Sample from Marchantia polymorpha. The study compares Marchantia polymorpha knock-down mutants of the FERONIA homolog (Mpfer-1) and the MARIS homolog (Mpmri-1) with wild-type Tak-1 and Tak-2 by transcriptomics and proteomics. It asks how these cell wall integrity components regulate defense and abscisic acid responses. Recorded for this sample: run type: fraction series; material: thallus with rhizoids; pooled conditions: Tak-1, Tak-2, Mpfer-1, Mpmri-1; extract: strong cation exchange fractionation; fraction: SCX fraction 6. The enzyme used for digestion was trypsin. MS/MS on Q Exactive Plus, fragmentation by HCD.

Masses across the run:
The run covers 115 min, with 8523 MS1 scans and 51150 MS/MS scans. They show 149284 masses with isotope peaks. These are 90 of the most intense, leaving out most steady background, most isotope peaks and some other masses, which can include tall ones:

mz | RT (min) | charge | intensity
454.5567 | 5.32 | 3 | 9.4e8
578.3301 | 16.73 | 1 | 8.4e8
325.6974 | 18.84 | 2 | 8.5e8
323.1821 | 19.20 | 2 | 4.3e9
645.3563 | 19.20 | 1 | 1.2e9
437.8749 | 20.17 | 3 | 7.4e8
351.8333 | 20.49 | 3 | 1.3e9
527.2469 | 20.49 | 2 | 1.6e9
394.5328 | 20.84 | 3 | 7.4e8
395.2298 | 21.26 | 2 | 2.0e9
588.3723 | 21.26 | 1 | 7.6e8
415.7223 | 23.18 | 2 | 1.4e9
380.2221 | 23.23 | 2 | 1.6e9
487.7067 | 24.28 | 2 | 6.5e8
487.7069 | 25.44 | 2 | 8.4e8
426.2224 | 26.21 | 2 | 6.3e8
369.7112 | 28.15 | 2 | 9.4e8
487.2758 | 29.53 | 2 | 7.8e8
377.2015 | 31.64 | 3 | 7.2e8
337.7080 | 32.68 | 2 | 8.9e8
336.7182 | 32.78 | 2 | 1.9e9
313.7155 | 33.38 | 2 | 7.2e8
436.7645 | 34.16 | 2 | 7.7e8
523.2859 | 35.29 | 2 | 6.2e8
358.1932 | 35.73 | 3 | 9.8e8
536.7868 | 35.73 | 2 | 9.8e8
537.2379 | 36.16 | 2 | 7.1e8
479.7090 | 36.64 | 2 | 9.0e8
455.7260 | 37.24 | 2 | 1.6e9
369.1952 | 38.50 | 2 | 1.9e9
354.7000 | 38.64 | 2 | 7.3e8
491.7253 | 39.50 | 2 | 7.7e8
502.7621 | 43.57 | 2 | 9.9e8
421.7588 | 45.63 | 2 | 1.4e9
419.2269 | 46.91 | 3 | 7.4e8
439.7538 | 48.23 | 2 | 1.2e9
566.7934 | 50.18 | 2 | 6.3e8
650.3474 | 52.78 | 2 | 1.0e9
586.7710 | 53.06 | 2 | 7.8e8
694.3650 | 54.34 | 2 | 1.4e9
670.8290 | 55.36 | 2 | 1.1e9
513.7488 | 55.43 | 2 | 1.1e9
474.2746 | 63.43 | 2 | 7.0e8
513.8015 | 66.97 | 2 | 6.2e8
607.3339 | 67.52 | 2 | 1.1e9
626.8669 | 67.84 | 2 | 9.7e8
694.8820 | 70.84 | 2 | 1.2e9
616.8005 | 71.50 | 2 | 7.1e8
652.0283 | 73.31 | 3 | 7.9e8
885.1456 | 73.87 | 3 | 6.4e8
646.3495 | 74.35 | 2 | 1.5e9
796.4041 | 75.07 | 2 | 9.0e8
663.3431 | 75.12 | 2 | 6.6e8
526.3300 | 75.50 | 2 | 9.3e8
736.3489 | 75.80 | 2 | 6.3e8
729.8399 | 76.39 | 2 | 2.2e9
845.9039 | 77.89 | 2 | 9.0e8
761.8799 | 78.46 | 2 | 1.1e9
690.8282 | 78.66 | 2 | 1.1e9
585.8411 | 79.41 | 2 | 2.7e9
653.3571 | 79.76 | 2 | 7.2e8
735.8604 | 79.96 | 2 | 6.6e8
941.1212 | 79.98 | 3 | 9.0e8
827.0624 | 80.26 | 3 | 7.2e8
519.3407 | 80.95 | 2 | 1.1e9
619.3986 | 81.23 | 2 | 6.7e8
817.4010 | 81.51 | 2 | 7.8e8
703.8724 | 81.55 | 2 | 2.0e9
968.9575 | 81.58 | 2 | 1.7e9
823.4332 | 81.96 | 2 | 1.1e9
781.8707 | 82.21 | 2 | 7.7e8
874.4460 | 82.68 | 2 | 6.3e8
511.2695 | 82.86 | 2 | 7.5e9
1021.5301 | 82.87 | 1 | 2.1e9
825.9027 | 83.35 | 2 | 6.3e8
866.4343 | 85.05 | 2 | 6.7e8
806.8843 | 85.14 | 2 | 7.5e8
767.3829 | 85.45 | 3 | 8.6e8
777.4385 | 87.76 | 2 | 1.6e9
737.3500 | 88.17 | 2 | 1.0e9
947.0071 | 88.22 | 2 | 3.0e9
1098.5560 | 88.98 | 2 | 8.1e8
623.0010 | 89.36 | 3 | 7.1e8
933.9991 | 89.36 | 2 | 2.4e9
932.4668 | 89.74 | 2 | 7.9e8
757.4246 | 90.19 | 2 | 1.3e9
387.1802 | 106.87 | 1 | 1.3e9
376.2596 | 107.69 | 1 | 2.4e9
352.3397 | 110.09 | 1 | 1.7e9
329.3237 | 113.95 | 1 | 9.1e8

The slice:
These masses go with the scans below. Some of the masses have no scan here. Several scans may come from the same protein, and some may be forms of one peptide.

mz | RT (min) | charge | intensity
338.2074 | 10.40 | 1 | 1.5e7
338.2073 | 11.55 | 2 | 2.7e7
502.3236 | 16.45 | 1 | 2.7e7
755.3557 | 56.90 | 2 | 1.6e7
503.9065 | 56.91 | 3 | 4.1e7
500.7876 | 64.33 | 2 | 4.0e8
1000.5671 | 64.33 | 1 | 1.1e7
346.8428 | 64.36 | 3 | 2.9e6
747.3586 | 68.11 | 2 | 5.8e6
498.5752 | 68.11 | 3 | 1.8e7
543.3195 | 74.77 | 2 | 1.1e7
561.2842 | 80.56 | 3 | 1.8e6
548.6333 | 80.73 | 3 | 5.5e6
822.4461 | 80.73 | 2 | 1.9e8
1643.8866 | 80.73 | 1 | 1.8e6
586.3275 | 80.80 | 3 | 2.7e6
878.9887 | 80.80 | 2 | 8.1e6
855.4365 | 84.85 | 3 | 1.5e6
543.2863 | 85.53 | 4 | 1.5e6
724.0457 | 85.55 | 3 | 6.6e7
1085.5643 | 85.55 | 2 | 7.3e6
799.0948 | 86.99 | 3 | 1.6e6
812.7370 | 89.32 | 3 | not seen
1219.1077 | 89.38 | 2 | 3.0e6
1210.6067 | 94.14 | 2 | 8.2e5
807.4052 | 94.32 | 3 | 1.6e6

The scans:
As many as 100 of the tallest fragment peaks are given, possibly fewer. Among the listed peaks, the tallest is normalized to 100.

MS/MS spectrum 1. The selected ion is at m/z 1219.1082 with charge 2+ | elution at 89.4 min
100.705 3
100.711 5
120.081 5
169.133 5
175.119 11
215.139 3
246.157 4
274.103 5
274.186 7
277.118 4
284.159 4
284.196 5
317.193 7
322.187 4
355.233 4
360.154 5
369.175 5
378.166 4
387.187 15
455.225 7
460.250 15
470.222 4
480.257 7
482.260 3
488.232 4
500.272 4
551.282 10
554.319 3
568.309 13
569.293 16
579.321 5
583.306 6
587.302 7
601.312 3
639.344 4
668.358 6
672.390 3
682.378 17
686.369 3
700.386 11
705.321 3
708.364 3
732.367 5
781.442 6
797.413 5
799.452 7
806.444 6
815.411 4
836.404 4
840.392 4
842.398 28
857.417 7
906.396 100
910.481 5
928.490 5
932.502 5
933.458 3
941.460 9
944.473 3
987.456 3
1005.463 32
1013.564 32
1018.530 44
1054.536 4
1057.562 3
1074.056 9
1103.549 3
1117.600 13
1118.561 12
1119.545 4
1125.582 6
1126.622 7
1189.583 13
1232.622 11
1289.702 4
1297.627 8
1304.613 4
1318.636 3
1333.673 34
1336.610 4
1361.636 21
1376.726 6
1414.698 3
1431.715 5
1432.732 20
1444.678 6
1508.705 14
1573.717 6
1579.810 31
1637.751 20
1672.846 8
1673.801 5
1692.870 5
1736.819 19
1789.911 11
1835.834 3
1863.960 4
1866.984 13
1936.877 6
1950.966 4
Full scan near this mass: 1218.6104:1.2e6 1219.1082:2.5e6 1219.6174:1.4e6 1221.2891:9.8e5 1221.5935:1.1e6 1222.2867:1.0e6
Rank 1: LGSEITVVEFGDAIVPSM[+15.9949]DGEVR isolated at M+1
Estimated probability: 0.98
From: Dihydrolipoyl dehydrogenase (AXG93_2015s1160, A0A176W2X0)
What each peak is:
175.119 → y1
274.186 → y2
460.250 → y4
906.396 → y8
1005.463 → y9
1118.561 → y10
1189.583 → y11
1304.613 → y12
1361.636 → y13
1508.705 → y14
1637.751 → y15
1736.819 → y16
387.187 → b4
500.272 → b5
601.312 → b6
700.386 → b7
799.452 → b8
928.490 → b9
1318.636 → b13
1431.715 → b14
842.398 → y8-CH4SO
941.460 → y9-CH4SO
987.456 → y9-H2O
1125.582 → y11-CH4SO
1297.627 → y13-CH4SO
369.175 → b4-H2O
482.260 → b5-H2O
583.306 → b6-H2O
682.378 → b7-H2O
781.442 → b8-H2O
910.481 → b9-H2O
1057.562 → b10-H2O
672.390 → a7
215.139 → int(IT)
274.103 → int(GSE)
277.118 → int(EF)
284.159 → int(VPS)
284.196 → int(AIV)
120.081 → F immonium

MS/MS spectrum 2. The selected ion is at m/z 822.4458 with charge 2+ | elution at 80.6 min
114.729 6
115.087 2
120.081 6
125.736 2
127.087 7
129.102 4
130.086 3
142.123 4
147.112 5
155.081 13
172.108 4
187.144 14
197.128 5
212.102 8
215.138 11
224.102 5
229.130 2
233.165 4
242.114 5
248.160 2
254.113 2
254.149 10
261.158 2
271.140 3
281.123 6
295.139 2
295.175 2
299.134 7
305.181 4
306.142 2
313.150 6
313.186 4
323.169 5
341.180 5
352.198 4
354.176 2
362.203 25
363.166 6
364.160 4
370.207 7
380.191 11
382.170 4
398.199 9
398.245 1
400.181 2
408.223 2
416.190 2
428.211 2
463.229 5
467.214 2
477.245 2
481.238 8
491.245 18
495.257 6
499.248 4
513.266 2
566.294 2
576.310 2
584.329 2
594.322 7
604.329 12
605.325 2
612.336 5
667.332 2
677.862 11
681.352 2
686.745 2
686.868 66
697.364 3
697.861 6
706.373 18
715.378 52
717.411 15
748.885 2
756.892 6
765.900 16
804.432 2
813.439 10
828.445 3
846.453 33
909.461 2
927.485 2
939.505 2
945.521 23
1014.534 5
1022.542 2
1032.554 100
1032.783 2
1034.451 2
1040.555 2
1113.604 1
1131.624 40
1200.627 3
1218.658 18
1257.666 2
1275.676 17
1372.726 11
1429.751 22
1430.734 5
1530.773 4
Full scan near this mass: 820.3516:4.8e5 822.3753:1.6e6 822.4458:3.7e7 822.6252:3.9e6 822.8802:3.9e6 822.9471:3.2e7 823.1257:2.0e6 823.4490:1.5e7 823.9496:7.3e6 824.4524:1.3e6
Rank 1: ITGPGSVSVELLEGGTK
Estimated probability: 0.99
From: Dihydrolipoyl dehydrogenase (AXG93_2015s1160, A0A176W2X0)
What each peak is:
147.112 → y1
248.160 → y2
305.181 → y3
362.203 → y4
491.245 → y5
604.329 → y6
717.411 → y7
846.453 → y8
945.521 → y9
1032.554 → y10
1131.624 → y11
1218.658 → y12
1275.676 → y13
1372.726 → y14
686.868 → y14++
1429.751 → y15
715.378 → y15++
765.900 → y16++
215.138 → b2
513.266 → b6
612.336 → b7
1040.555 → b11
129.102 → y1-H2O
130.086 → y1-NH3
828.445 → y8-H2O
1113.604 → y11-H2O
1257.666 → y13-H2O
677.862 → y14-H2O++
706.373 → y15-H2O++
756.892 → y16-H2O++
197.128 → b2-H2O
254.149 → b3-H2O
408.223 → b5-H2O
495.257 → b6-H2O
594.322 → b7-H2O
681.352 → b8-H2O
909.461 → b10-H2O
1022.542 → b11-H2O
187.144 → a2
813.439 → parent-H2O++
127.087 → int(GP-CO)
155.081 → int(GP)
212.102 → int(GPG)
224.102 → int(PGS-H2O)
242.114 → int(PGS)
299.134 → int(GPGS)
313.150 → int(TGPG)
341.180 → int(PGSV)
428.211 → int(PGSVS)

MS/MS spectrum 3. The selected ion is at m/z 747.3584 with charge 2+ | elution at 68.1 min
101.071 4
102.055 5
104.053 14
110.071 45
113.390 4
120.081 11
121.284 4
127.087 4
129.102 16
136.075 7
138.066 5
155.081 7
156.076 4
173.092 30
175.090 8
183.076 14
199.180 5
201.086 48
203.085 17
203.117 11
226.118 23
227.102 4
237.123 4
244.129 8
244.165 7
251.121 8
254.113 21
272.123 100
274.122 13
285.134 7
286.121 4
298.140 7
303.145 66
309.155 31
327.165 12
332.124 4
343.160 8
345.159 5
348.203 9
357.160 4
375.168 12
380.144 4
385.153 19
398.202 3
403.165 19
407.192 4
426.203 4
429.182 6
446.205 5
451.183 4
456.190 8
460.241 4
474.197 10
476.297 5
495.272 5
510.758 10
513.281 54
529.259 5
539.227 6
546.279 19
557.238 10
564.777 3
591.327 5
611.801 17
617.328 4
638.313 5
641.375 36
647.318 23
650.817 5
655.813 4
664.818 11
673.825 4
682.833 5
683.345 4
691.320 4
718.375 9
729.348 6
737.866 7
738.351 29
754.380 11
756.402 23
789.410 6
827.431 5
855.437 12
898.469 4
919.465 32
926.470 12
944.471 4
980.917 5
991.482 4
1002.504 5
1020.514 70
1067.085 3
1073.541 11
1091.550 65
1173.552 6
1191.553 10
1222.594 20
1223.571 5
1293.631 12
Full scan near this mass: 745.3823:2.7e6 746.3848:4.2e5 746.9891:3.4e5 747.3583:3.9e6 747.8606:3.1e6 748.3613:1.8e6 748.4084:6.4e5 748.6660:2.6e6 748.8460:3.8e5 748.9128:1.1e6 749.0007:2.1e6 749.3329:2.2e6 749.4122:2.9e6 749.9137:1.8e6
Rank 1: EAAMATYDKPIHF
Estimated probability: 0.99
From: Dihydrolipoyl dehydrogenase (AXG93_2015s1160, A0A176W2X0)
What each peak is:
303.145 → y2
513.281 → y4
641.375 → y5
756.402 → y6
919.465 → y7
460.241 → y7++
1020.514 → y8
510.758 → y8++
1091.550 → y9
546.279 → y9++
1222.594 → y10
611.801 → y10++
1293.631 → y11
647.318 → y11++
682.833 → y12++
201.086 → b2
272.123 → b3
403.165 → b4
474.197 → b5
664.818 → b12++
285.134 → y2-H2O
495.272 → y4-H2O
1002.504 → y8-H2O
1073.541 → y9-H2O
638.313 → y11-H2O++
673.825 → y12-H2O++
183.076 → b2-H2O
254.113 → b3-H2O
385.153 → b4-H2O
456.190 → b5-H2O
557.238 → b6-H2O
1173.552 → b11-H2O
655.813 → b12-H2O++
102.055 → a1
173.092 → a2
244.129 → a3
375.168 → a4
446.205 → a5
738.351 → parent-H2O++
175.090 → int(AM-CO)
203.085 → int(AM)
274.122 → int(AAM)
345.159 → int(AAMA)
348.203 → int(PIH)
380.144 → int(TYD)
407.192 → int(YDK)
451.183 → int(ATYD)
476.297 → int(KPIH)
104.053 → M immonium
110.071 → H immonium
120.081 → F immonium
136.075 → Y immonium

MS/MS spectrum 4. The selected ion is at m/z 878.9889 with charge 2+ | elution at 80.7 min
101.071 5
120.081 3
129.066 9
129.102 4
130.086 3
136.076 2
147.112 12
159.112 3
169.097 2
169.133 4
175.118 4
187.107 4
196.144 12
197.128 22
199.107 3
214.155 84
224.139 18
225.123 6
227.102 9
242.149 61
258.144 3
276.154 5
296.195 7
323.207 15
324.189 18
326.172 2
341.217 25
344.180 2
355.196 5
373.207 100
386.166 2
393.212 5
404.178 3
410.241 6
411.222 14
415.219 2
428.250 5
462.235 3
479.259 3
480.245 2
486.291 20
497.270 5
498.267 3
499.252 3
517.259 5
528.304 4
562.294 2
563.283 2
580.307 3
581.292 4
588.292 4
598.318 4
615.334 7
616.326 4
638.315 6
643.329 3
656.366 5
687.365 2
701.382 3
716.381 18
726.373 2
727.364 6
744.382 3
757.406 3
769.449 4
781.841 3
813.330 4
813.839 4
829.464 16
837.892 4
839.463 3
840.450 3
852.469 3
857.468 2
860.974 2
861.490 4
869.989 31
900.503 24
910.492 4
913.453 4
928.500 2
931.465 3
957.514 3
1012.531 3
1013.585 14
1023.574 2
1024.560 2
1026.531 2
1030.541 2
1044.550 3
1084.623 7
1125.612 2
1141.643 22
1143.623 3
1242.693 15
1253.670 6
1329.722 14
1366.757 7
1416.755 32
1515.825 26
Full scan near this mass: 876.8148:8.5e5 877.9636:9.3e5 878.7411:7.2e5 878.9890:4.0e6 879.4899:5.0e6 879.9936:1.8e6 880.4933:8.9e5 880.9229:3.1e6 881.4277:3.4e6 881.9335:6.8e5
Rank 1: QIVSSTGALALTEIPEK
Estimated probability: 0.99
From: Dihydrolipoyl dehydrogenase (AXG93_2015s1160, A0A176W2X0)
What each peak is:
147.112 → y1
276.154 → y2
373.207 → y3
486.291 → y4
615.334 → y5
716.381 → y6
829.464 → y7
900.503 → y8
1013.585 → y9
1084.623 → y10
1141.643 → y11
1242.693 → y12
1329.722 → y13
1416.755 → y14
1515.825 → y15
242.149 → b2
341.217 → b3
428.250 → b4
616.326 → b6
744.382 → b8
857.468 → b9
928.500 → b10
129.102 → y1-H2O
130.086 → y1-NH3
258.144 → y2-H2O
355.196 → y3-H2O
656.366 → y13-H2O++
224.139 → b2-H2O
225.123 → b2-NH3
323.207 → b3-H2O
324.189 → b3-NH3
410.241 → b4-H2O
411.222 → b4-NH3
497.270 → b5-H2O
598.318 → b6-H2O
726.373 → b8-H2O
727.364 → b8-NH3
839.463 → b9-H2O
840.450 → b9-NH3
910.492 → b10-H2O
1023.574 → b11-H2O
1024.560 → b11-NH3
1125.612 → b12-NH3
1253.670 → b13-H2O
1366.757 → b14-H2O
101.071 → a1
214.155 → a2
869.989 → parent-H2O++
129.066 → int(GA)
159.112 → int(VS-CO)
169.097 → int(VS-H2O)
187.107 → int(VS)
199.107 → int(PE-CO)
227.102 → int(PE)
326.172 → int(LTE-H2O)
344.180 → int(LTE)
415.219 → int(ALTE)

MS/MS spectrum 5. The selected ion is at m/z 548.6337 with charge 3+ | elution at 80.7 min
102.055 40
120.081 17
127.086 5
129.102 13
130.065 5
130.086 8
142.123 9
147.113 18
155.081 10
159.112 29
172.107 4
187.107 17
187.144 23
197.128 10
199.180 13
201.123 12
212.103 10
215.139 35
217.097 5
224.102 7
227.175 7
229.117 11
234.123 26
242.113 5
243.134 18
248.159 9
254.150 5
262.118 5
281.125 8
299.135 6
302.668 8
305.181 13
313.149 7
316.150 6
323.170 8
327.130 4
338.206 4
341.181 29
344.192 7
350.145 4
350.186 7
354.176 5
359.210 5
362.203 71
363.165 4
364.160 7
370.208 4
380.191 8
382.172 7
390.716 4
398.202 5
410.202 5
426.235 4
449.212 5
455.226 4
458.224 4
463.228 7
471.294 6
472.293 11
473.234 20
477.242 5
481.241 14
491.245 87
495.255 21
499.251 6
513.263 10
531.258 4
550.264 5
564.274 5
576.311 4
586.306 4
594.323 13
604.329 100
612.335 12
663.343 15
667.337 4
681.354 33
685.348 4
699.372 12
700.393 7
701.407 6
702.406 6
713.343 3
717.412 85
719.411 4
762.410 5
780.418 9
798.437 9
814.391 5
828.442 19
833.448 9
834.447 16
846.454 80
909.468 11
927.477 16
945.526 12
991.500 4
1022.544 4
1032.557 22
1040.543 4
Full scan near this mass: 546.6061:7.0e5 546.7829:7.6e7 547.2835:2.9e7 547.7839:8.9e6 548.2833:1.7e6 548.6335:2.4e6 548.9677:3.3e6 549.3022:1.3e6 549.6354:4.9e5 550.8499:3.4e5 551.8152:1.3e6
Same neutral mass as scan 2, in a different charge state and at about the same time. Recurring here: scan 2's y3, y4, y5, y6, y7, y8, y9 and y10.
Rank 1: ITGPGSVSVELLEGGTK
Estimated probability: 0.99
From: Dihydrolipoyl dehydrogenase (AXG93_2015s1160, A0A176W2X0)
What each peak is:
147.113 → y1
248.159 → y2
305.181 → y3
362.203 → y4
491.245 → y5
604.329 → y6
302.668 → y6++
717.412 → y7
359.210 → y7++
846.454 → y8
945.526 → y9
1032.557 → y10
215.139 → b2
426.235 → b5
513.263 → b6
612.335 → b7
699.372 → b8
798.437 → b9
927.477 → b10
129.102 → y1-H2O
130.086 → y1-NH3
344.192 → y4-H2O
473.234 → y5-H2O
828.442 → y8-H2O
197.128 → b2-H2O
254.150 → b3-H2O
495.255 → b6-H2O
594.323 → b7-H2O
681.354 → b8-H2O
780.418 → b9-H2O
909.468 → b10-H2O
1022.544 → b11-H2O
187.144 → a2
127.086 → int(GP-CO)
155.081 → int(GP)
159.112 → int(SV-CO)
187.107 → int(SV)
199.180 → int(LL-CO)
201.123 → int(VE-CO)
212.103 → int(GPG)
224.102 → int(PGS-H2O)
227.175 → int(LL)
229.117 → int(VE)
242.113 → int(PGS)
243.134 → int(EL)
299.135 → int(GPGS)
313.149 → int(TGPG)
316.150 → int(SVE)
341.181 → int(PGSV)
102.055 → E immonium

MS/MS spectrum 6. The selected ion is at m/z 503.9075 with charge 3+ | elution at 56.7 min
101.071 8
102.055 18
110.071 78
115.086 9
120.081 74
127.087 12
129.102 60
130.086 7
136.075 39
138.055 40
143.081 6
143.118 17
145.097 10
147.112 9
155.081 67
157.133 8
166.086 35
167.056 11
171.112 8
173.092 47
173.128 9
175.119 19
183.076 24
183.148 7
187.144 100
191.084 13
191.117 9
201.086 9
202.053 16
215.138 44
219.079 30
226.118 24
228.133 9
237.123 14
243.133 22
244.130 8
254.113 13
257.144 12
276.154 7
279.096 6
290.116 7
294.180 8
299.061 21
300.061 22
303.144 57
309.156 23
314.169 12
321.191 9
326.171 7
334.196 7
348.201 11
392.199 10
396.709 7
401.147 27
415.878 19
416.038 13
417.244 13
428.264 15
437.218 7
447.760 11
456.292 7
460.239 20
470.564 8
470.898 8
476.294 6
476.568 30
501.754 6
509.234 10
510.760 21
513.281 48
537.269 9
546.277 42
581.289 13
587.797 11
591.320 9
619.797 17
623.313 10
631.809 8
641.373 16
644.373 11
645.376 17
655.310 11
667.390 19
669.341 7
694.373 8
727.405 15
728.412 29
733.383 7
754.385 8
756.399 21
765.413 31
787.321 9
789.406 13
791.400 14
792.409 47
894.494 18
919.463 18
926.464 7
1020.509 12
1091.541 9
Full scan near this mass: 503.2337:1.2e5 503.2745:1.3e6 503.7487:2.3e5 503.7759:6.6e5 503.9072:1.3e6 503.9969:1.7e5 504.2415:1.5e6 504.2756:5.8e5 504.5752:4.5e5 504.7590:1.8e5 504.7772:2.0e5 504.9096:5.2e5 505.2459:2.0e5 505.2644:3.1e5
Compared with scan 3, this peptide measures about 16.00 Da heavier. Recurring here: scan 3's y5, y6, y7, y7++, y8, y8++, y9 and y9++. Shifted by that mass, divided by the ion's charge: that scan's y10++ to 619.797, y11++ to 655.310.
Rank 1: EAAM[+15.9949]ATYDKPIHF
Estimated probability: 0.99
From: Dihydrolipoyl dehydrogenase (AXG93_2015s1160, A0A176W2X0)
What each peak is:
166.086 → y1
303.144 → y2
513.281 → y4
257.144 → y4++
641.373 → y5
321.191 → y5++
756.399 → y6
919.463 → y7
460.239 → y7++
1020.509 → y8
510.760 → y8++
1091.541 → y9
546.277 → y9++
619.797 → y10++
655.310 → y11++
201.086 → b2
501.754 → y8-H2O++
537.269 → y9-H2O++
587.797 → y10-CH4SO++
623.313 → y11-CH4SO++
183.076 → b2-H2O
254.113 → b3-H2O
401.147 → b4-H2O
102.055 → a1
173.092 → a2
244.130 → a3
290.116 → int(AAM[+15.9949])
348.201 → int(PIH)
476.294 → int(KPIH)
110.071 → H immonium
120.081 → F immonium
136.075 → Y immonium

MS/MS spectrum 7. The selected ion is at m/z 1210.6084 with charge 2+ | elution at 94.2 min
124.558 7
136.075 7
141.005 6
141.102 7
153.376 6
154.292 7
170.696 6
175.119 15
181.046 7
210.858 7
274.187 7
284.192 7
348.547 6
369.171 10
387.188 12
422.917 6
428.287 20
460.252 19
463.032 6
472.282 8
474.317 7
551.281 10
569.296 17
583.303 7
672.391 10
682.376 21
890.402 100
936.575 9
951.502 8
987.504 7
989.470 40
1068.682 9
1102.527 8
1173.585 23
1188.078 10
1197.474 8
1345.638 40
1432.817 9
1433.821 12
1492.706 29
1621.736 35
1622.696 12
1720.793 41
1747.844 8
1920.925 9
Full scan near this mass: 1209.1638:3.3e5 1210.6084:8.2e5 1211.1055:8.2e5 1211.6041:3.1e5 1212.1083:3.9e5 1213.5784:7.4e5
Rank 1: LGSEITVVEFGDAIVPSMDGEVR
Estimated probability: 0.99
From: Dihydrolipoyl dehydrogenase (AXG93_2015s1160, A0A176W2X0)
What each peak is:
175.119 → y1
274.187 → y2
460.252 → y4
890.402 → y8
989.470 → y9
1173.585 → y11
1345.638 → y13
1492.706 → y14
1621.736 → y15
1720.793 → y16
1920.925 → y18
387.188 → b4
369.171 → b4-H2O
583.303 → b6-H2O
682.376 → b7-H2O

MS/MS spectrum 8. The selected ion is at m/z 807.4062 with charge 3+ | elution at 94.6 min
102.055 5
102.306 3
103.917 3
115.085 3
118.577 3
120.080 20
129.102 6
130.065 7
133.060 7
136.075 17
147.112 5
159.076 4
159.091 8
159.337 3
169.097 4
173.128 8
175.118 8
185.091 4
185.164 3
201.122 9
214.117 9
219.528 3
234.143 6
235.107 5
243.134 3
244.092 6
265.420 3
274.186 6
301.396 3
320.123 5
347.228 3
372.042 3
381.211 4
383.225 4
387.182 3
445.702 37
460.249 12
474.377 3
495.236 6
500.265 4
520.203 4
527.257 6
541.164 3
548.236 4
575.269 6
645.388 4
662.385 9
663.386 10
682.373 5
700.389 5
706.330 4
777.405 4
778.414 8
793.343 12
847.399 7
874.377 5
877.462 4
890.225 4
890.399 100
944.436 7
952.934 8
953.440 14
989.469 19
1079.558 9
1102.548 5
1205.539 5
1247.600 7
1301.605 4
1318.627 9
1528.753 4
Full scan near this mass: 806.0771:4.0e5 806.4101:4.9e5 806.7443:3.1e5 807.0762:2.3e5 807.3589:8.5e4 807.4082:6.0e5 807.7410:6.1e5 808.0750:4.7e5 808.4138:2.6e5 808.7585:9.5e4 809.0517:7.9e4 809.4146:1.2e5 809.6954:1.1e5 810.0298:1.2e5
The same neutral mass as scan 7, at another charge and at about the same time. The peaks in common include that scan's b4, y1, y2, y4, y8 and y9.
Rank 1: LGSEITVVEFGDAIVPSMDGEVR
Estimated probability: 0.98
From: Dihydrolipoyl dehydrogenase (AXG93_2015s1160, A0A176W2X0)
What each peak is:
175.118 → y1
274.186 → y2
460.249 → y4
575.269 → y5
706.330 → y6
793.343 → y7
890.399 → y8
445.702 → y8++
989.469 → y9
495.236 → y9++
1102.548 → y10
387.182 → b4
500.265 → b5
700.389 → b7
1247.600 → b12
1318.627 → b13
682.373 → b7-H2O
173.128 → int(TV-CO)
185.091 → int(PS)
201.122 → int(TV)
243.134 → int(EI)
244.092 → int(GDA)
320.123 → int(FGD)
102.055 → E immonium
120.080 → F immonium

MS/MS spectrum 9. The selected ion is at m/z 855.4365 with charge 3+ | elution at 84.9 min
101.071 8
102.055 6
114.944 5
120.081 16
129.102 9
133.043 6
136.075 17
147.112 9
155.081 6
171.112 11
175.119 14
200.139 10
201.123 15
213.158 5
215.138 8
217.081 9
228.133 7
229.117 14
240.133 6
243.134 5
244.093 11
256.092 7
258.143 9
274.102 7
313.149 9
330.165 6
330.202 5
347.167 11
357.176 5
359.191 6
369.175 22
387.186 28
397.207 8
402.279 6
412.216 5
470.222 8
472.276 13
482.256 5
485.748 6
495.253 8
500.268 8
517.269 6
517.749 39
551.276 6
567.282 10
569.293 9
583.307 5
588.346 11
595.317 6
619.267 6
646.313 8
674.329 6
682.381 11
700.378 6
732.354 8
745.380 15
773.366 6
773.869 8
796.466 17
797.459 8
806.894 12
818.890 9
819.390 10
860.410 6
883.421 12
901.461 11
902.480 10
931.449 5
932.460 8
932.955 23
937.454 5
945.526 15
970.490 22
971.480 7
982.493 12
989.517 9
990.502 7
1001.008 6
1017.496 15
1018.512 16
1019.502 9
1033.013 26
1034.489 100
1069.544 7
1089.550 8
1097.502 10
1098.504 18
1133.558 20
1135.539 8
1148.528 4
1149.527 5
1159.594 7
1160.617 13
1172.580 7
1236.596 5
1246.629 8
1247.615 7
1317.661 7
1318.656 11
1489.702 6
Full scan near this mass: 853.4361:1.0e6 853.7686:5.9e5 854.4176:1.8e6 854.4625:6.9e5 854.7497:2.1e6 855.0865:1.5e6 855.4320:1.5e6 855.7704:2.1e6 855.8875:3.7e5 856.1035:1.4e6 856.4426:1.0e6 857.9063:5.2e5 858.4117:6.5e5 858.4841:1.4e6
Relative to scan 7, the neutral mass is about 144.09 Da heavier. Shared peaks include that scan's b4. Shifted by that mass: that scan's y8 to 1034.489 (y9 here), y9 to 1133.558 (y10 here), y11 to 1317.661 (y12 here), y13 to 1489.702 (y14 here).
Rank 1: LGSEITVVEFGDAIVPSM[+15.9949]DGEVRK
Estimated probability: 0.99
From: Dihydrolipoyl dehydrogenase (AXG93_2015s1160, A0A176W2X0)
What each peak is:
147.112 → y1
402.279 → y3
588.346 → y5
937.454 → y8
1034.489 → y9
517.749 → y9++
1133.558 → y10
567.282 → y10++
1246.629 → y11
1317.661 → y12
1489.702 → y14
745.380 → y14++
818.890 → y15++
883.421 → y16++
932.955 → y17++
982.493 → y18++
1033.013 → y19++
1089.550 → y20++
171.112 → b2
258.143 → b3
387.186 → b4
500.268 → b5
700.378 → b7
1247.615 → b12
1318.656 → b13
129.102 → y1-H2O
970.490 → y9-CH4SO
485.748 → y9-CH4SO++
1001.008 → y19-CH4SO++
240.133 → b3-H2O
369.175 → b4-H2O
482.256 → b5-H2O
583.307 → b6-H2O
682.381 → b7-H2O
359.191 → a4
472.276 → a5
201.123 → int(TV)
213.158 → int(IV)
215.138 → int(IT)
217.081 → int(SE)
229.117 → int(VE)
243.134 → int(EI)
244.093 → int(GDA)
256.092 → int(GSE-H2O)
274.102 → int(GSE)
330.165 → int(SEI)
357.176 → int(GDAI)
102.055 → E immonium
120.081 → F immonium
819.390 → y15++ 13C

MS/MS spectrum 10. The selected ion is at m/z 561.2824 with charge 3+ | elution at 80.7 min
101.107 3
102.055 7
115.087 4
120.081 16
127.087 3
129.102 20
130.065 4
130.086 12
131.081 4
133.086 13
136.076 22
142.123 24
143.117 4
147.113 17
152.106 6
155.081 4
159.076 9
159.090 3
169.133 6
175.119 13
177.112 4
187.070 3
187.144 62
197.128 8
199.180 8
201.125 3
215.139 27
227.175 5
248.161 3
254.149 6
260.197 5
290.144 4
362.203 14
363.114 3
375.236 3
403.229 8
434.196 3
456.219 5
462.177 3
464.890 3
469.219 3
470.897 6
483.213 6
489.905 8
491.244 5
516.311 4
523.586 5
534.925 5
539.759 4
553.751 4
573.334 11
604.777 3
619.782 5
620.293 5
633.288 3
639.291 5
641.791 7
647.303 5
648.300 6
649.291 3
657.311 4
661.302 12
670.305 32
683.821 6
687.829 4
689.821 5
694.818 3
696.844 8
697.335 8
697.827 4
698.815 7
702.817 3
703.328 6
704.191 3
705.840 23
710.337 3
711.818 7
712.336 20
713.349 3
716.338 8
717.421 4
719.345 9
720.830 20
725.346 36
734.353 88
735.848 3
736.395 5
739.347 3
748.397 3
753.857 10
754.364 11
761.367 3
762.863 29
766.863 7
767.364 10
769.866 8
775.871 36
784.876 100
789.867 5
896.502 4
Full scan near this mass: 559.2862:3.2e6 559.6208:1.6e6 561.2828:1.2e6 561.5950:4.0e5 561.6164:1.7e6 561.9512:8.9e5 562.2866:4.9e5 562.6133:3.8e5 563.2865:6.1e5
Compared with scan 5, the neutral mass is about 37.95 Da heavier. Shared peaks include scan 5's b2, y1, y2, y4 and y5.
Rank 1: ITGPGSVSVELLEGGTK with a calcium ion in place of two protons (+37.947 Da); the site is not settled
Estimated probability: 0.90
From: Dihydrolipoyl dehydrogenase (AXG93_2015s1160, A0A176W2X0)
What each peak is:
147.113 → y1
248.161 → y2
362.203 → y4
491.244 → y5
657.311 → y13++
705.840 → y14++
470.897 → y14+++
734.353 → y15++
489.905 → y15+++
784.876 → y16++
523.586 → y16+++
215.139 → b2
129.102 → y1-H2O
130.086 → y1-NH3
434.196 → y8-NH3++
620.293 → y12-NH3++
697.335 → y14-NH3++
725.346 → y15-H2O++
775.871 → y16-H2O++
197.128 → b2-H2O
254.149 → b3-H2O
187.144 → a2
127.087 → int(GP-CO)
131.081 → int(TG-CO)
155.081 → int(GP)
159.076 → int(TG)
187.070 → int(EG)
199.180 → int(LL-CO)
227.175 → int(LL)
101.107 → K immonium
102.055 → E immonium

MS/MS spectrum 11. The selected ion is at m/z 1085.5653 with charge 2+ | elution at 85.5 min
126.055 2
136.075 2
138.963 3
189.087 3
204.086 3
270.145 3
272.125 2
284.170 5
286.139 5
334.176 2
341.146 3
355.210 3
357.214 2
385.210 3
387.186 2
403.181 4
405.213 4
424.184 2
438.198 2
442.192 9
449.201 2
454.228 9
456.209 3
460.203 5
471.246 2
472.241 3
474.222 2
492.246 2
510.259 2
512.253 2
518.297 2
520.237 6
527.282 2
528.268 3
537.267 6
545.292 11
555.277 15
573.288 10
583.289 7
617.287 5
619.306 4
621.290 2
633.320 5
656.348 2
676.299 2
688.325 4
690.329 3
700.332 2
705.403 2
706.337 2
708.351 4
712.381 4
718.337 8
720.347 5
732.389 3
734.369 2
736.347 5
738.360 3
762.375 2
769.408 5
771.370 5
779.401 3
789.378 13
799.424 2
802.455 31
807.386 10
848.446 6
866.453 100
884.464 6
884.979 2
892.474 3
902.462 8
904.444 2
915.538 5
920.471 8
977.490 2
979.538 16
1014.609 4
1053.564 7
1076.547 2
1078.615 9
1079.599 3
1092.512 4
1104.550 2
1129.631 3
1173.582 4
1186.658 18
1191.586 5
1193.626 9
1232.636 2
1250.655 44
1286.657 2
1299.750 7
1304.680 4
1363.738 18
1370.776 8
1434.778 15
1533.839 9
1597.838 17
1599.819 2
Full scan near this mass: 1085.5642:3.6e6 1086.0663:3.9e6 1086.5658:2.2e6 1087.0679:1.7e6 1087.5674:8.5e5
Rank 1: TSVDGIYAIGDVIPGPM[+15.9949]LAHK
Estimated probability: 0.99
From: Dihydrolipoyl dehydrogenase (AXG93_2015s1160, A0A176W2X0)
What each peak is:
284.170 → y2
355.210 → y3
712.381 → y6
769.408 → y7
866.453 → y8
979.538 → y9
1078.615 → y10
1193.626 → y11
1250.655 → y12
1363.738 → y13
1434.778 → y14
1597.838 → y15
799.424 → y15++
189.087 → b2
403.181 → b4
460.203 → b5
573.288 → b6
736.347 → b7
807.386 → b8
920.471 → b9
977.490 → b10
1092.512 → b11
1191.586 → b12
1304.680 → b13
705.403 → y7-CH4SO
802.455 → y8-CH4SO
915.538 → y9-CH4SO
1014.609 → y10-CH4SO
1129.631 → y11-CH4SO
1186.658 → y12-CH4SO
1232.636 → y12-H2O
1370.776 → y14-CH4SO
1533.839 → y15-CH4SO
270.145 → b3-H2O
442.192 → b5-H2O
555.277 → b6-H2O
718.337 → b7-H2O
789.378 → b8-H2O
902.462 → b9-H2O
1173.582 → b12-H2O
1286.657 → b13-H2O
545.292 → a6
708.351 → a7
892.474 → a9
1053.564 → parent-CH4SO++
1076.547 → parent-H2O++
272.125 → int(VDG)
286.139 → int(DGI)
334.176 → int(GIY)
385.210 → int(VDGI)
405.213 → int(GIYA)
449.201 → int(DGIY)
512.253 → int(PGPM[+15.9949]L)
583.289 → int(PGPM[+15.9949]LA)
136.075 → Y immonium

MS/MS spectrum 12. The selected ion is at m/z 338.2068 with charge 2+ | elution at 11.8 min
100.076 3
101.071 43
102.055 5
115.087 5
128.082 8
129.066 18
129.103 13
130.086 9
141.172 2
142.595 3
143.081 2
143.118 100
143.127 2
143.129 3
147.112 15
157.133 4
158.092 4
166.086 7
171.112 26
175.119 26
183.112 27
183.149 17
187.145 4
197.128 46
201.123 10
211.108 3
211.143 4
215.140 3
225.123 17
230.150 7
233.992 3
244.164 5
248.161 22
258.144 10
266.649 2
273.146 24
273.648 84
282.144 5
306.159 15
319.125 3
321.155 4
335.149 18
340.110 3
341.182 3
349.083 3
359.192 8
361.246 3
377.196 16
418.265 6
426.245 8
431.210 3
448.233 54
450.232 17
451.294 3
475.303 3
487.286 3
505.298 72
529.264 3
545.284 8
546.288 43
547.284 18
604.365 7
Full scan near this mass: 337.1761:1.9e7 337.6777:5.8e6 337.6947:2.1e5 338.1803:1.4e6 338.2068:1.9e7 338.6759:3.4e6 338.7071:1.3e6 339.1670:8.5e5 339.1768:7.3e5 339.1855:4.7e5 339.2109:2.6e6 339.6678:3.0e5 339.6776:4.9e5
Rank 1: AVSGLTK
Estimated probability: 0.95
From: Dihydrolipoyl dehydrogenase (AXG93_2015s1160, A0A176W2X0)
What each peak is:
147.112 → y1
248.161 → y2
361.246 → y3
418.265 → y4
505.298 → y5
604.365 → y6
171.112 → b2
258.144 → b3
129.103 → y1-H2O
130.086 → y1-NH3
201.123 → y4-NH3++
487.286 → y5-H2O
143.118 → a2
230.150 → a3
359.192 → int(SGLT)

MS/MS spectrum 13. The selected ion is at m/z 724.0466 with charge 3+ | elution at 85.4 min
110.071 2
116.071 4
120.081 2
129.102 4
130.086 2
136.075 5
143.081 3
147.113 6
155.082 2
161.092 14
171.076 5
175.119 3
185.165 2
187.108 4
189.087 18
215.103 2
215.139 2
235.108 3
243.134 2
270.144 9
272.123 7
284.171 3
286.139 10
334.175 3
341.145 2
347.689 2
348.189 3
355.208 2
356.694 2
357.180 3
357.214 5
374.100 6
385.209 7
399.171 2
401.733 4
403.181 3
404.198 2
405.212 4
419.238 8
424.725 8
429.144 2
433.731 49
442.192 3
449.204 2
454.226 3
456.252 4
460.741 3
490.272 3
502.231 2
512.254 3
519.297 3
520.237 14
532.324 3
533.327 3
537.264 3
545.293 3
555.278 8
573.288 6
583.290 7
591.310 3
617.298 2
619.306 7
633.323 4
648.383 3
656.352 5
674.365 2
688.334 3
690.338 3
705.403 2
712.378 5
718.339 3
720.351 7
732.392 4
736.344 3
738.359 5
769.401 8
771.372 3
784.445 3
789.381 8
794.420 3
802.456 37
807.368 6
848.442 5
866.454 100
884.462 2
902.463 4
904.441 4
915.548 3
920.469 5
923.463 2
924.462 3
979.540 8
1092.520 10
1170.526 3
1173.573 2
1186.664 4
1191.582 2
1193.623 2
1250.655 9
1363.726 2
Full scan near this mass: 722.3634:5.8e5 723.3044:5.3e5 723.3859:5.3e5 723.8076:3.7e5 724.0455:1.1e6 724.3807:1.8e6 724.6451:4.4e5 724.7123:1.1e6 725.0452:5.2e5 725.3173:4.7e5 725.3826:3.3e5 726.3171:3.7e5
Same neutral mass as scan 11, at another charge and at about the same time. Shared peaks include that scan's y3, y6, y7, y8, y9, y11, y12 and y13.
Rank 1: TSVDGIYAIGDVIPGPM[+15.9949]LAHK
Estimated probability: 0.99
From: Dihydrolipoyl dehydrogenase (AXG93_2015s1160, A0A176W2X0)
What each peak is:
147.113 → y1
284.171 → y2
355.208 → y3
712.378 → y6
356.694 → y6++
769.401 → y7
385.209 → y7++
866.454 → y8
433.731 → y8++
979.540 → y9
490.272 → y9++
1193.623 → y11
1250.655 → y12
1363.726 → y13
189.087 → b2
403.181 → b4
573.288 → b6
736.344 → b7
920.469 → b9
1092.520 → b11
1191.582 → b12
129.102 → y1-H2O
130.086 → y1-NH3
648.383 → y6-CH4SO
705.403 → y7-CH4SO
802.456 → y8-CH4SO
401.733 → y8-CH4SO++
1186.664 → y12-CH4SO
171.076 → b2-H2O
270.144 → b3-H2O
442.192 → b5-H2O
555.278 → b6-H2O
718.339 → b7-H2O
789.381 → b8-H2O
902.463 → b9-H2O
1173.573 → b12-H2O
161.092 → a2
545.293 → a6
155.082 → int(PG)
187.108 → int(SV)
215.103 → int(VD)
235.108 → int(YA)
272.123 → int(VDG)
286.139 → int(DGI)
334.175 → int(GIY)
348.189 → int(IYA)
399.171 → int(PGPM[+15.9949])
405.212 → int(GIYA)
449.204 → int(DGIY)
512.254 → int(PGPM[+15.9949]L)
583.290 → int(PGPM[+15.9949]LA)
110.071 → H immonium
136.075 → Y immonium

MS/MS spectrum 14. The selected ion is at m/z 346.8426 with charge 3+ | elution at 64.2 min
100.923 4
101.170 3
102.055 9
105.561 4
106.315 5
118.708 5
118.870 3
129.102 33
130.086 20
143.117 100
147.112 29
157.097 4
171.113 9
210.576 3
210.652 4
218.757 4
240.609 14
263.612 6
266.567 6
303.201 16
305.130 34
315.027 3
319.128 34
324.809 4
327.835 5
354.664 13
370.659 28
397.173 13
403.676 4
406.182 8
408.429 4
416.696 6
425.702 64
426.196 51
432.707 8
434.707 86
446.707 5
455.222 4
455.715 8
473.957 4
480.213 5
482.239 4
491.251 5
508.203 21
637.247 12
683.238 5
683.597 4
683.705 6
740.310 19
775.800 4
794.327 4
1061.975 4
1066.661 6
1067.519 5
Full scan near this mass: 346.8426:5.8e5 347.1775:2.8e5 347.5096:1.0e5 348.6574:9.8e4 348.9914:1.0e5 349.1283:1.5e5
Rank 1: GLGLEEVGVK + a calcium ion in place of two protons (+37.947 Da) (site open)
Estimated probability: 0.90
From: Dihydrolipoyl dehydrogenase (AXG93_2015s1160, A0A176W2X0)
What each peak is:
147.112 → y1
303.201 → y3
434.707 → y8++
491.251 → y9++
327.835 → y9+++
171.113 → b2
508.203 → b5
637.247 → b6
129.102 → y1-H2O
130.086 → y1-NH3
425.702 → y8-H2O++
426.196 → y8-NH3++
482.239 → y9-H2O++
143.117 → a2
480.213 → a5
157.097 → int(VG)
102.055 → E immonium

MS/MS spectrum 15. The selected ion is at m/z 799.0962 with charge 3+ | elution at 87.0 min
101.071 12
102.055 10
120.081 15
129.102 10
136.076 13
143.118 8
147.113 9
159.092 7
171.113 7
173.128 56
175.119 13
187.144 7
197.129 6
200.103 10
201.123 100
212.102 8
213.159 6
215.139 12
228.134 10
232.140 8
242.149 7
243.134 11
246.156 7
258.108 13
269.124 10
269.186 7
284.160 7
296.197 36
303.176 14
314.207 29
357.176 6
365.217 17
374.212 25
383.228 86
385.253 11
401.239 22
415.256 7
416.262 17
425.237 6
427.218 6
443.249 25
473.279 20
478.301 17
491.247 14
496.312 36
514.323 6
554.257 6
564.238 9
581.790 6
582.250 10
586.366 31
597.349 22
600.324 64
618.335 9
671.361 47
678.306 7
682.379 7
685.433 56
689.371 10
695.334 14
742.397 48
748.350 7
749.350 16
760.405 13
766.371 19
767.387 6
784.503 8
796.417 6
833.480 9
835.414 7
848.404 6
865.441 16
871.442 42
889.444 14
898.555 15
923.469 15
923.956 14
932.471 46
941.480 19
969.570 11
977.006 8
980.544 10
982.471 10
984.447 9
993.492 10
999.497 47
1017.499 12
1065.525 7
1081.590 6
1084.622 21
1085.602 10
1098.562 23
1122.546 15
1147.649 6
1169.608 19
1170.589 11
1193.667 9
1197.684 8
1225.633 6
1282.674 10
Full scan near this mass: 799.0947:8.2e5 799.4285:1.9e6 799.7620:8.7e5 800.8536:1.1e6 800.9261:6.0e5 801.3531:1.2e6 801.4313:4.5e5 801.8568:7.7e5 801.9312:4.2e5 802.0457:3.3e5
Rank 1: VTIEPAAGGEATTLDANVVLVAAGR
Estimated probability: 0.99
From: Dihydrolipoyl dehydrogenase (AXG93_2015s1160, A0A176W2X0)
What each peak is:
175.119 → y1
232.140 → y2
303.176 → y3
374.212 → y4
473.279 → y5
586.366 → y6
685.433 → y7
784.503 → y8
1197.684 → y12
201.123 → b2
314.207 → b3
443.249 → b4
682.379 → b7
796.417 → b9
296.197 → b3-H2O
425.237 → b4-H2O
173.128 → a2
415.256 → a4
200.103 → int(AAG)
242.149 → int(VAA)
258.108 → int(GEA)
102.055 → E immonium

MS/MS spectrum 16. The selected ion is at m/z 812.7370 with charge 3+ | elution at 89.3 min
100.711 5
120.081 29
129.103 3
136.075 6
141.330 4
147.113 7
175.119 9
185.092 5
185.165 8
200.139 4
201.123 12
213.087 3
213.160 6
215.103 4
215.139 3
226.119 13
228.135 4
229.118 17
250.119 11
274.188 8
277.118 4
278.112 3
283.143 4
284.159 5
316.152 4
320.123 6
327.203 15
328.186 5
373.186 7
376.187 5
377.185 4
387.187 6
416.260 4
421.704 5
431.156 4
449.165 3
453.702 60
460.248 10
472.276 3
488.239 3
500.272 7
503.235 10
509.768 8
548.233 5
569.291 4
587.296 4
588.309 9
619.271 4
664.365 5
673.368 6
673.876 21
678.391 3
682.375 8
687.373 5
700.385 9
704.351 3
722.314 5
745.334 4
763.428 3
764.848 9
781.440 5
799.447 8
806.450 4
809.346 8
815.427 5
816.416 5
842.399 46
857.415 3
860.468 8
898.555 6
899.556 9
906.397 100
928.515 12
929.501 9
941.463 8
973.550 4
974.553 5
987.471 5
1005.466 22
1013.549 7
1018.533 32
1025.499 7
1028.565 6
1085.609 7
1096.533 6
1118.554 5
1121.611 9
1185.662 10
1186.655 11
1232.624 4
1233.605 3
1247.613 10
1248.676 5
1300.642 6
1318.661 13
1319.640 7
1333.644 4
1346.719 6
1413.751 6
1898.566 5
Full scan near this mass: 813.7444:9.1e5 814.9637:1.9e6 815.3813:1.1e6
Relative to scan 7, the neutral mass is about 15.99 Da heavier. Shared peaks include that scan's b4, y1, y2 and y4. Shifted by that mass: that scan's y8 to 906.397, y9 to 1005.466.
Rank 1: LGSEITVVEFGDAIVPSM[+15.9949]DGEVR
Estimated probability: 0.98
From: Dihydrolipoyl dehydrogenase (AXG93_2015s1160, A0A176W2X0)
What each peak is:
175.119 → y1
274.188 → y2
460.248 → y4
722.314 → y6
809.346 → y7
906.397 → y8
453.702 → y8++
1005.466 → y9
503.235 → y9++
1118.554 → y10
1025.499 → y19++
387.187 → b4
500.272 → b5
700.385 → b7
799.447 → b8
1247.613 → b12
1318.661 → b13
842.399 → y8-CH4SO
421.704 → y8-CH4SO++
941.463 → y9-CH4SO
682.375 → b7-H2O
781.440 → b8-H2O
1300.642 → b13-H2O
472.276 → a5
185.092 → int(PS)
185.165 → int(IV-CO)
201.123 → int(TV)
213.160 → int(IV)
215.139 → int(IT)
229.118 → int(VE)
277.118 → int(EF)
284.159 → int(VPS)
320.123 → int(FGD)
328.186 → int(VVE)
376.187 → int(VEF)
449.165 → int(EFGD)
120.081 → F immonium

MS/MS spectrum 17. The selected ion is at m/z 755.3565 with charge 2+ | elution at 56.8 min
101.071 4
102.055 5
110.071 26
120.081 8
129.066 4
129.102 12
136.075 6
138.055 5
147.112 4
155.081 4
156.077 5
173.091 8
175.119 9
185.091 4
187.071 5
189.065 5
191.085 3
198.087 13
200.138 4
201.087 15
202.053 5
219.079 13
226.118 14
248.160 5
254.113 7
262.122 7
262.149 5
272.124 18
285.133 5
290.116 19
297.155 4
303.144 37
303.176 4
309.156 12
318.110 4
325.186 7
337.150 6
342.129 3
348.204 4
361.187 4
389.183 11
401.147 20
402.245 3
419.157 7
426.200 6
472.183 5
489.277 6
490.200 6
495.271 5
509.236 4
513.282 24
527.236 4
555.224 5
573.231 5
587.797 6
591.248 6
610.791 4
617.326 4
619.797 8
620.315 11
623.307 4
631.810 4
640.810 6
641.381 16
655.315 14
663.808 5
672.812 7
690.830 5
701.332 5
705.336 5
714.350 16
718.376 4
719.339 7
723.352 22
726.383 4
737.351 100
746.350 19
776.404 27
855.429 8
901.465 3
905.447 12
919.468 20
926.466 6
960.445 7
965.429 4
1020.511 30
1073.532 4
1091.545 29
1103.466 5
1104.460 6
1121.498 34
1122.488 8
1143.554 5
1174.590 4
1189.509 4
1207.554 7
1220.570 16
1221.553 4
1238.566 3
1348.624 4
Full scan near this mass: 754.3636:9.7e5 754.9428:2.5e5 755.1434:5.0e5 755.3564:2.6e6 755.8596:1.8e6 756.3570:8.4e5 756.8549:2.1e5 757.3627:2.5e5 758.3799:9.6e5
Same neutral mass as scan 6, in a different charge state and at about the same time. The peaks in common include that scan's y2, y4, y5, y7, y8, y9, y10++ and y11++.
Rank 1: EAAM[+15.9949]ATYDKPIHF
Estimated probability: 0.99
From: Dihydrolipoyl dehydrogenase (AXG93_2015s1160, A0A176W2X0)
What each peak is:
303.144 → y2
513.282 → y4
641.381 → y5
919.468 → y7
1020.511 → y8
1091.545 → y9
1238.566 → y10
619.797 → y10++
655.315 → y11++
690.830 → y12++
201.087 → b2
272.124 → b3
419.157 → b4
490.200 → b5
591.248 → b6
1207.554 → b11
672.812 → b12++
285.133 → y2-H2O
495.271 → y4-H2O
901.465 → y7-H2O
1073.532 → y9-H2O
1174.590 → y10-CH4SO
1220.570 → y10-H2O
1221.553 → y10-NH3
587.797 → y10-CH4SO++
610.791 → y10-H2O++
254.113 → b3-H2O
401.147 → b4-H2O
426.200 → b5-CH4SO
472.183 → b5-H2O
573.231 → b6-H2O
663.808 → b12-H2O++
102.055 → a1
173.091 → a2
723.352 → parent-CH4SO++
746.350 → parent-H2O++
191.085 → int(AM[+15.9949]-CO)
219.079 → int(AM[+15.9949])
290.116 → int(AAM[+15.9949])
348.204 → int(PIH)
110.071 → H immonium
120.081 → F immonium
136.075 → Y immonium

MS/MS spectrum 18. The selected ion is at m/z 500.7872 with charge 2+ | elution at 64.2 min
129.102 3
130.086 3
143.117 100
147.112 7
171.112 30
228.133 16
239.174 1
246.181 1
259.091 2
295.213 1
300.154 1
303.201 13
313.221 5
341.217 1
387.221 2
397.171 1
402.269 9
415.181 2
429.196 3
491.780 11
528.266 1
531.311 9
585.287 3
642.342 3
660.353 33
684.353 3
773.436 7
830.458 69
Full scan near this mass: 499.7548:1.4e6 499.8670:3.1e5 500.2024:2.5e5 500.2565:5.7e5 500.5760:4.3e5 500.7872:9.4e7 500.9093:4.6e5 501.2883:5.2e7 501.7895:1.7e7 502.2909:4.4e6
Relative to scan 14, the neutral mass is about 37.95 Da lighter. Shared peaks include scan 14's b2, y1 and y3.
Rank 1: GLGLEEVGVK
Estimated probability: 0.99
From: Dihydrolipoyl dehydrogenase (AXG93_2015s1160, A0A176W2X0)
What each peak is:
147.112 → y1
246.181 → y2
303.201 → y3
402.269 → y4
531.311 → y5
660.353 → y6
773.436 → y7
387.221 → y7++
830.458 → y8
171.112 → b2
228.133 → b3
341.217 → b4
129.102 → y1-H2O
130.086 → y1-NH3
642.342 → y6-H2O
143.117 → a2
313.221 → a4
491.780 → parent-H2O++
259.091 → int(EE)
300.154 → int(GLE)
415.181 → int(EEVG)
429.196 → int(GLEE)

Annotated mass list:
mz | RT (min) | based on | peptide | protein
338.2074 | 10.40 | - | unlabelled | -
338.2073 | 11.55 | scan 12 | AVSGLTK | Dihydrolipoyl dehydrogenase (A0A176W2X0)
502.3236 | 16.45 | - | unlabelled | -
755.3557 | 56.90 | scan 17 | EAAM[+15.9949]ATYDKPIHF | Dihydrolipoyl dehydrogenase (A0A176W2X0)
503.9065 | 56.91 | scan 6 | EAAM[+15.9949]ATYDKPIHF | Dihydrolipoyl dehydrogenase (A0A176W2X0)
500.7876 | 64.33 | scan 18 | GLGLEEVGVK | Dihydrolipoyl dehydrogenase (A0A176W2X0)
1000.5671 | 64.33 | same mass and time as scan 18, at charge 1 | GLGLEEVGVK | Dihydrolipoyl dehydrogenase (A0A176W2X0)
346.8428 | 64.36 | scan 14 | GLGLEEVGVK and a calcium ion in place of two protons (+37.947 Da), position not fixed by the fragments | Dihydrolipoyl dehydrogenase (A0A176W2X0)
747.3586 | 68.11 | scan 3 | EAAMATYDKPIHF | Dihydrolipoyl dehydrogenase (A0A176W2X0)
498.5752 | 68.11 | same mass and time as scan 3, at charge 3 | EAAMATYDKPIHF | Dihydrolipoyl dehydrogenase (A0A176W2X0)
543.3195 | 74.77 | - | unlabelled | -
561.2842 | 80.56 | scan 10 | ITGPGSVSVELLEGGTK with a calcium ion in place of two protons (+37.947 Da) (unlocalised) | Dihydrolipoyl dehydrogenase (A0A176W2X0)
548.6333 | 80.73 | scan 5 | ITGPGSVSVELLEGGTK | Dihydrolipoyl dehydrogenase (A0A176W2X0)
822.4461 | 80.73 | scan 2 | ITGPGSVSVELLEGGTK | Dihydrolipoyl dehydrogenase (A0A176W2X0)
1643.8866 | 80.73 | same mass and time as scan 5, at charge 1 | ITGPGSVSVELLEGGTK | Dihydrolipoyl dehydrogenase (A0A176W2X0)
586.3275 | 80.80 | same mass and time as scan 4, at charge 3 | QIVSSTGALALTEIPEK | Dihydrolipoyl dehydrogenase (A0A176W2X0)
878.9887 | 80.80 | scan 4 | QIVSSTGALALTEIPEK | Dihydrolipoyl dehydrogenase (A0A176W2X0)
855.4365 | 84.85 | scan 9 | LGSEITVVEFGDAIVPSM[+15.9949]DGEVRK | Dihydrolipoyl dehydrogenase (A0A176W2X0)
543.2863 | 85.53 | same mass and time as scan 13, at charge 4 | TSVDGIYAIGDVIPGPM[+15.9949]LAHK | Dihydrolipoyl dehydrogenase (A0A176W2X0)
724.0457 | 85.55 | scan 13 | TSVDGIYAIGDVIPGPM[+15.9949]LAHK | Dihydrolipoyl dehydrogenase (A0A176W2X0)
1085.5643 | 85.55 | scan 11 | TSVDGIYAIGDVIPGPM[+15.9949]LAHK | Dihydrolipoyl dehydrogenase (A0A176W2X0)
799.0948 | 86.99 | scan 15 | VTIEPAAGGEATTLDANVVLVAAGR | Dihydrolipoyl dehydrogenase (A0A176W2X0)
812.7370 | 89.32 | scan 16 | LGSEITVVEFGDAIVPSM[+15.9949]DGEVR | Dihydrolipoyl dehydrogenase (A0A176W2X0)
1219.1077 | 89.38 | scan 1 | LGSEITVVEFGDAIVPSM[+15.9949]DGEVR isolated at M+1 | Dihydrolipoyl dehydrogenase (A0A176W2X0)
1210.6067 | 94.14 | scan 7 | LGSEITVVEFGDAIVPSMDGEVR | Dihydrolipoyl dehydrogenase (A0A176W2X0)
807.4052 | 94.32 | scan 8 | LGSEITVVEFGDAIVPSMDGEVR | Dihydrolipoyl dehydrogenase (A0A176W2X0)

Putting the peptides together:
- Scans 1, 2, 3, 4, 5, 6, 7, 8, 9, 10, 11, 12, 13, 14, 15, 16, 17 and 18: 9 peptides of Dihydrolipoyl dehydrogenase (AXG93_2015s1160, A0A176W2X0). These scans cover residues 143-149, 169-185, 212-228, 248-271, 302-326, 332-341, 356-376 and 507-519 of its 519 residues.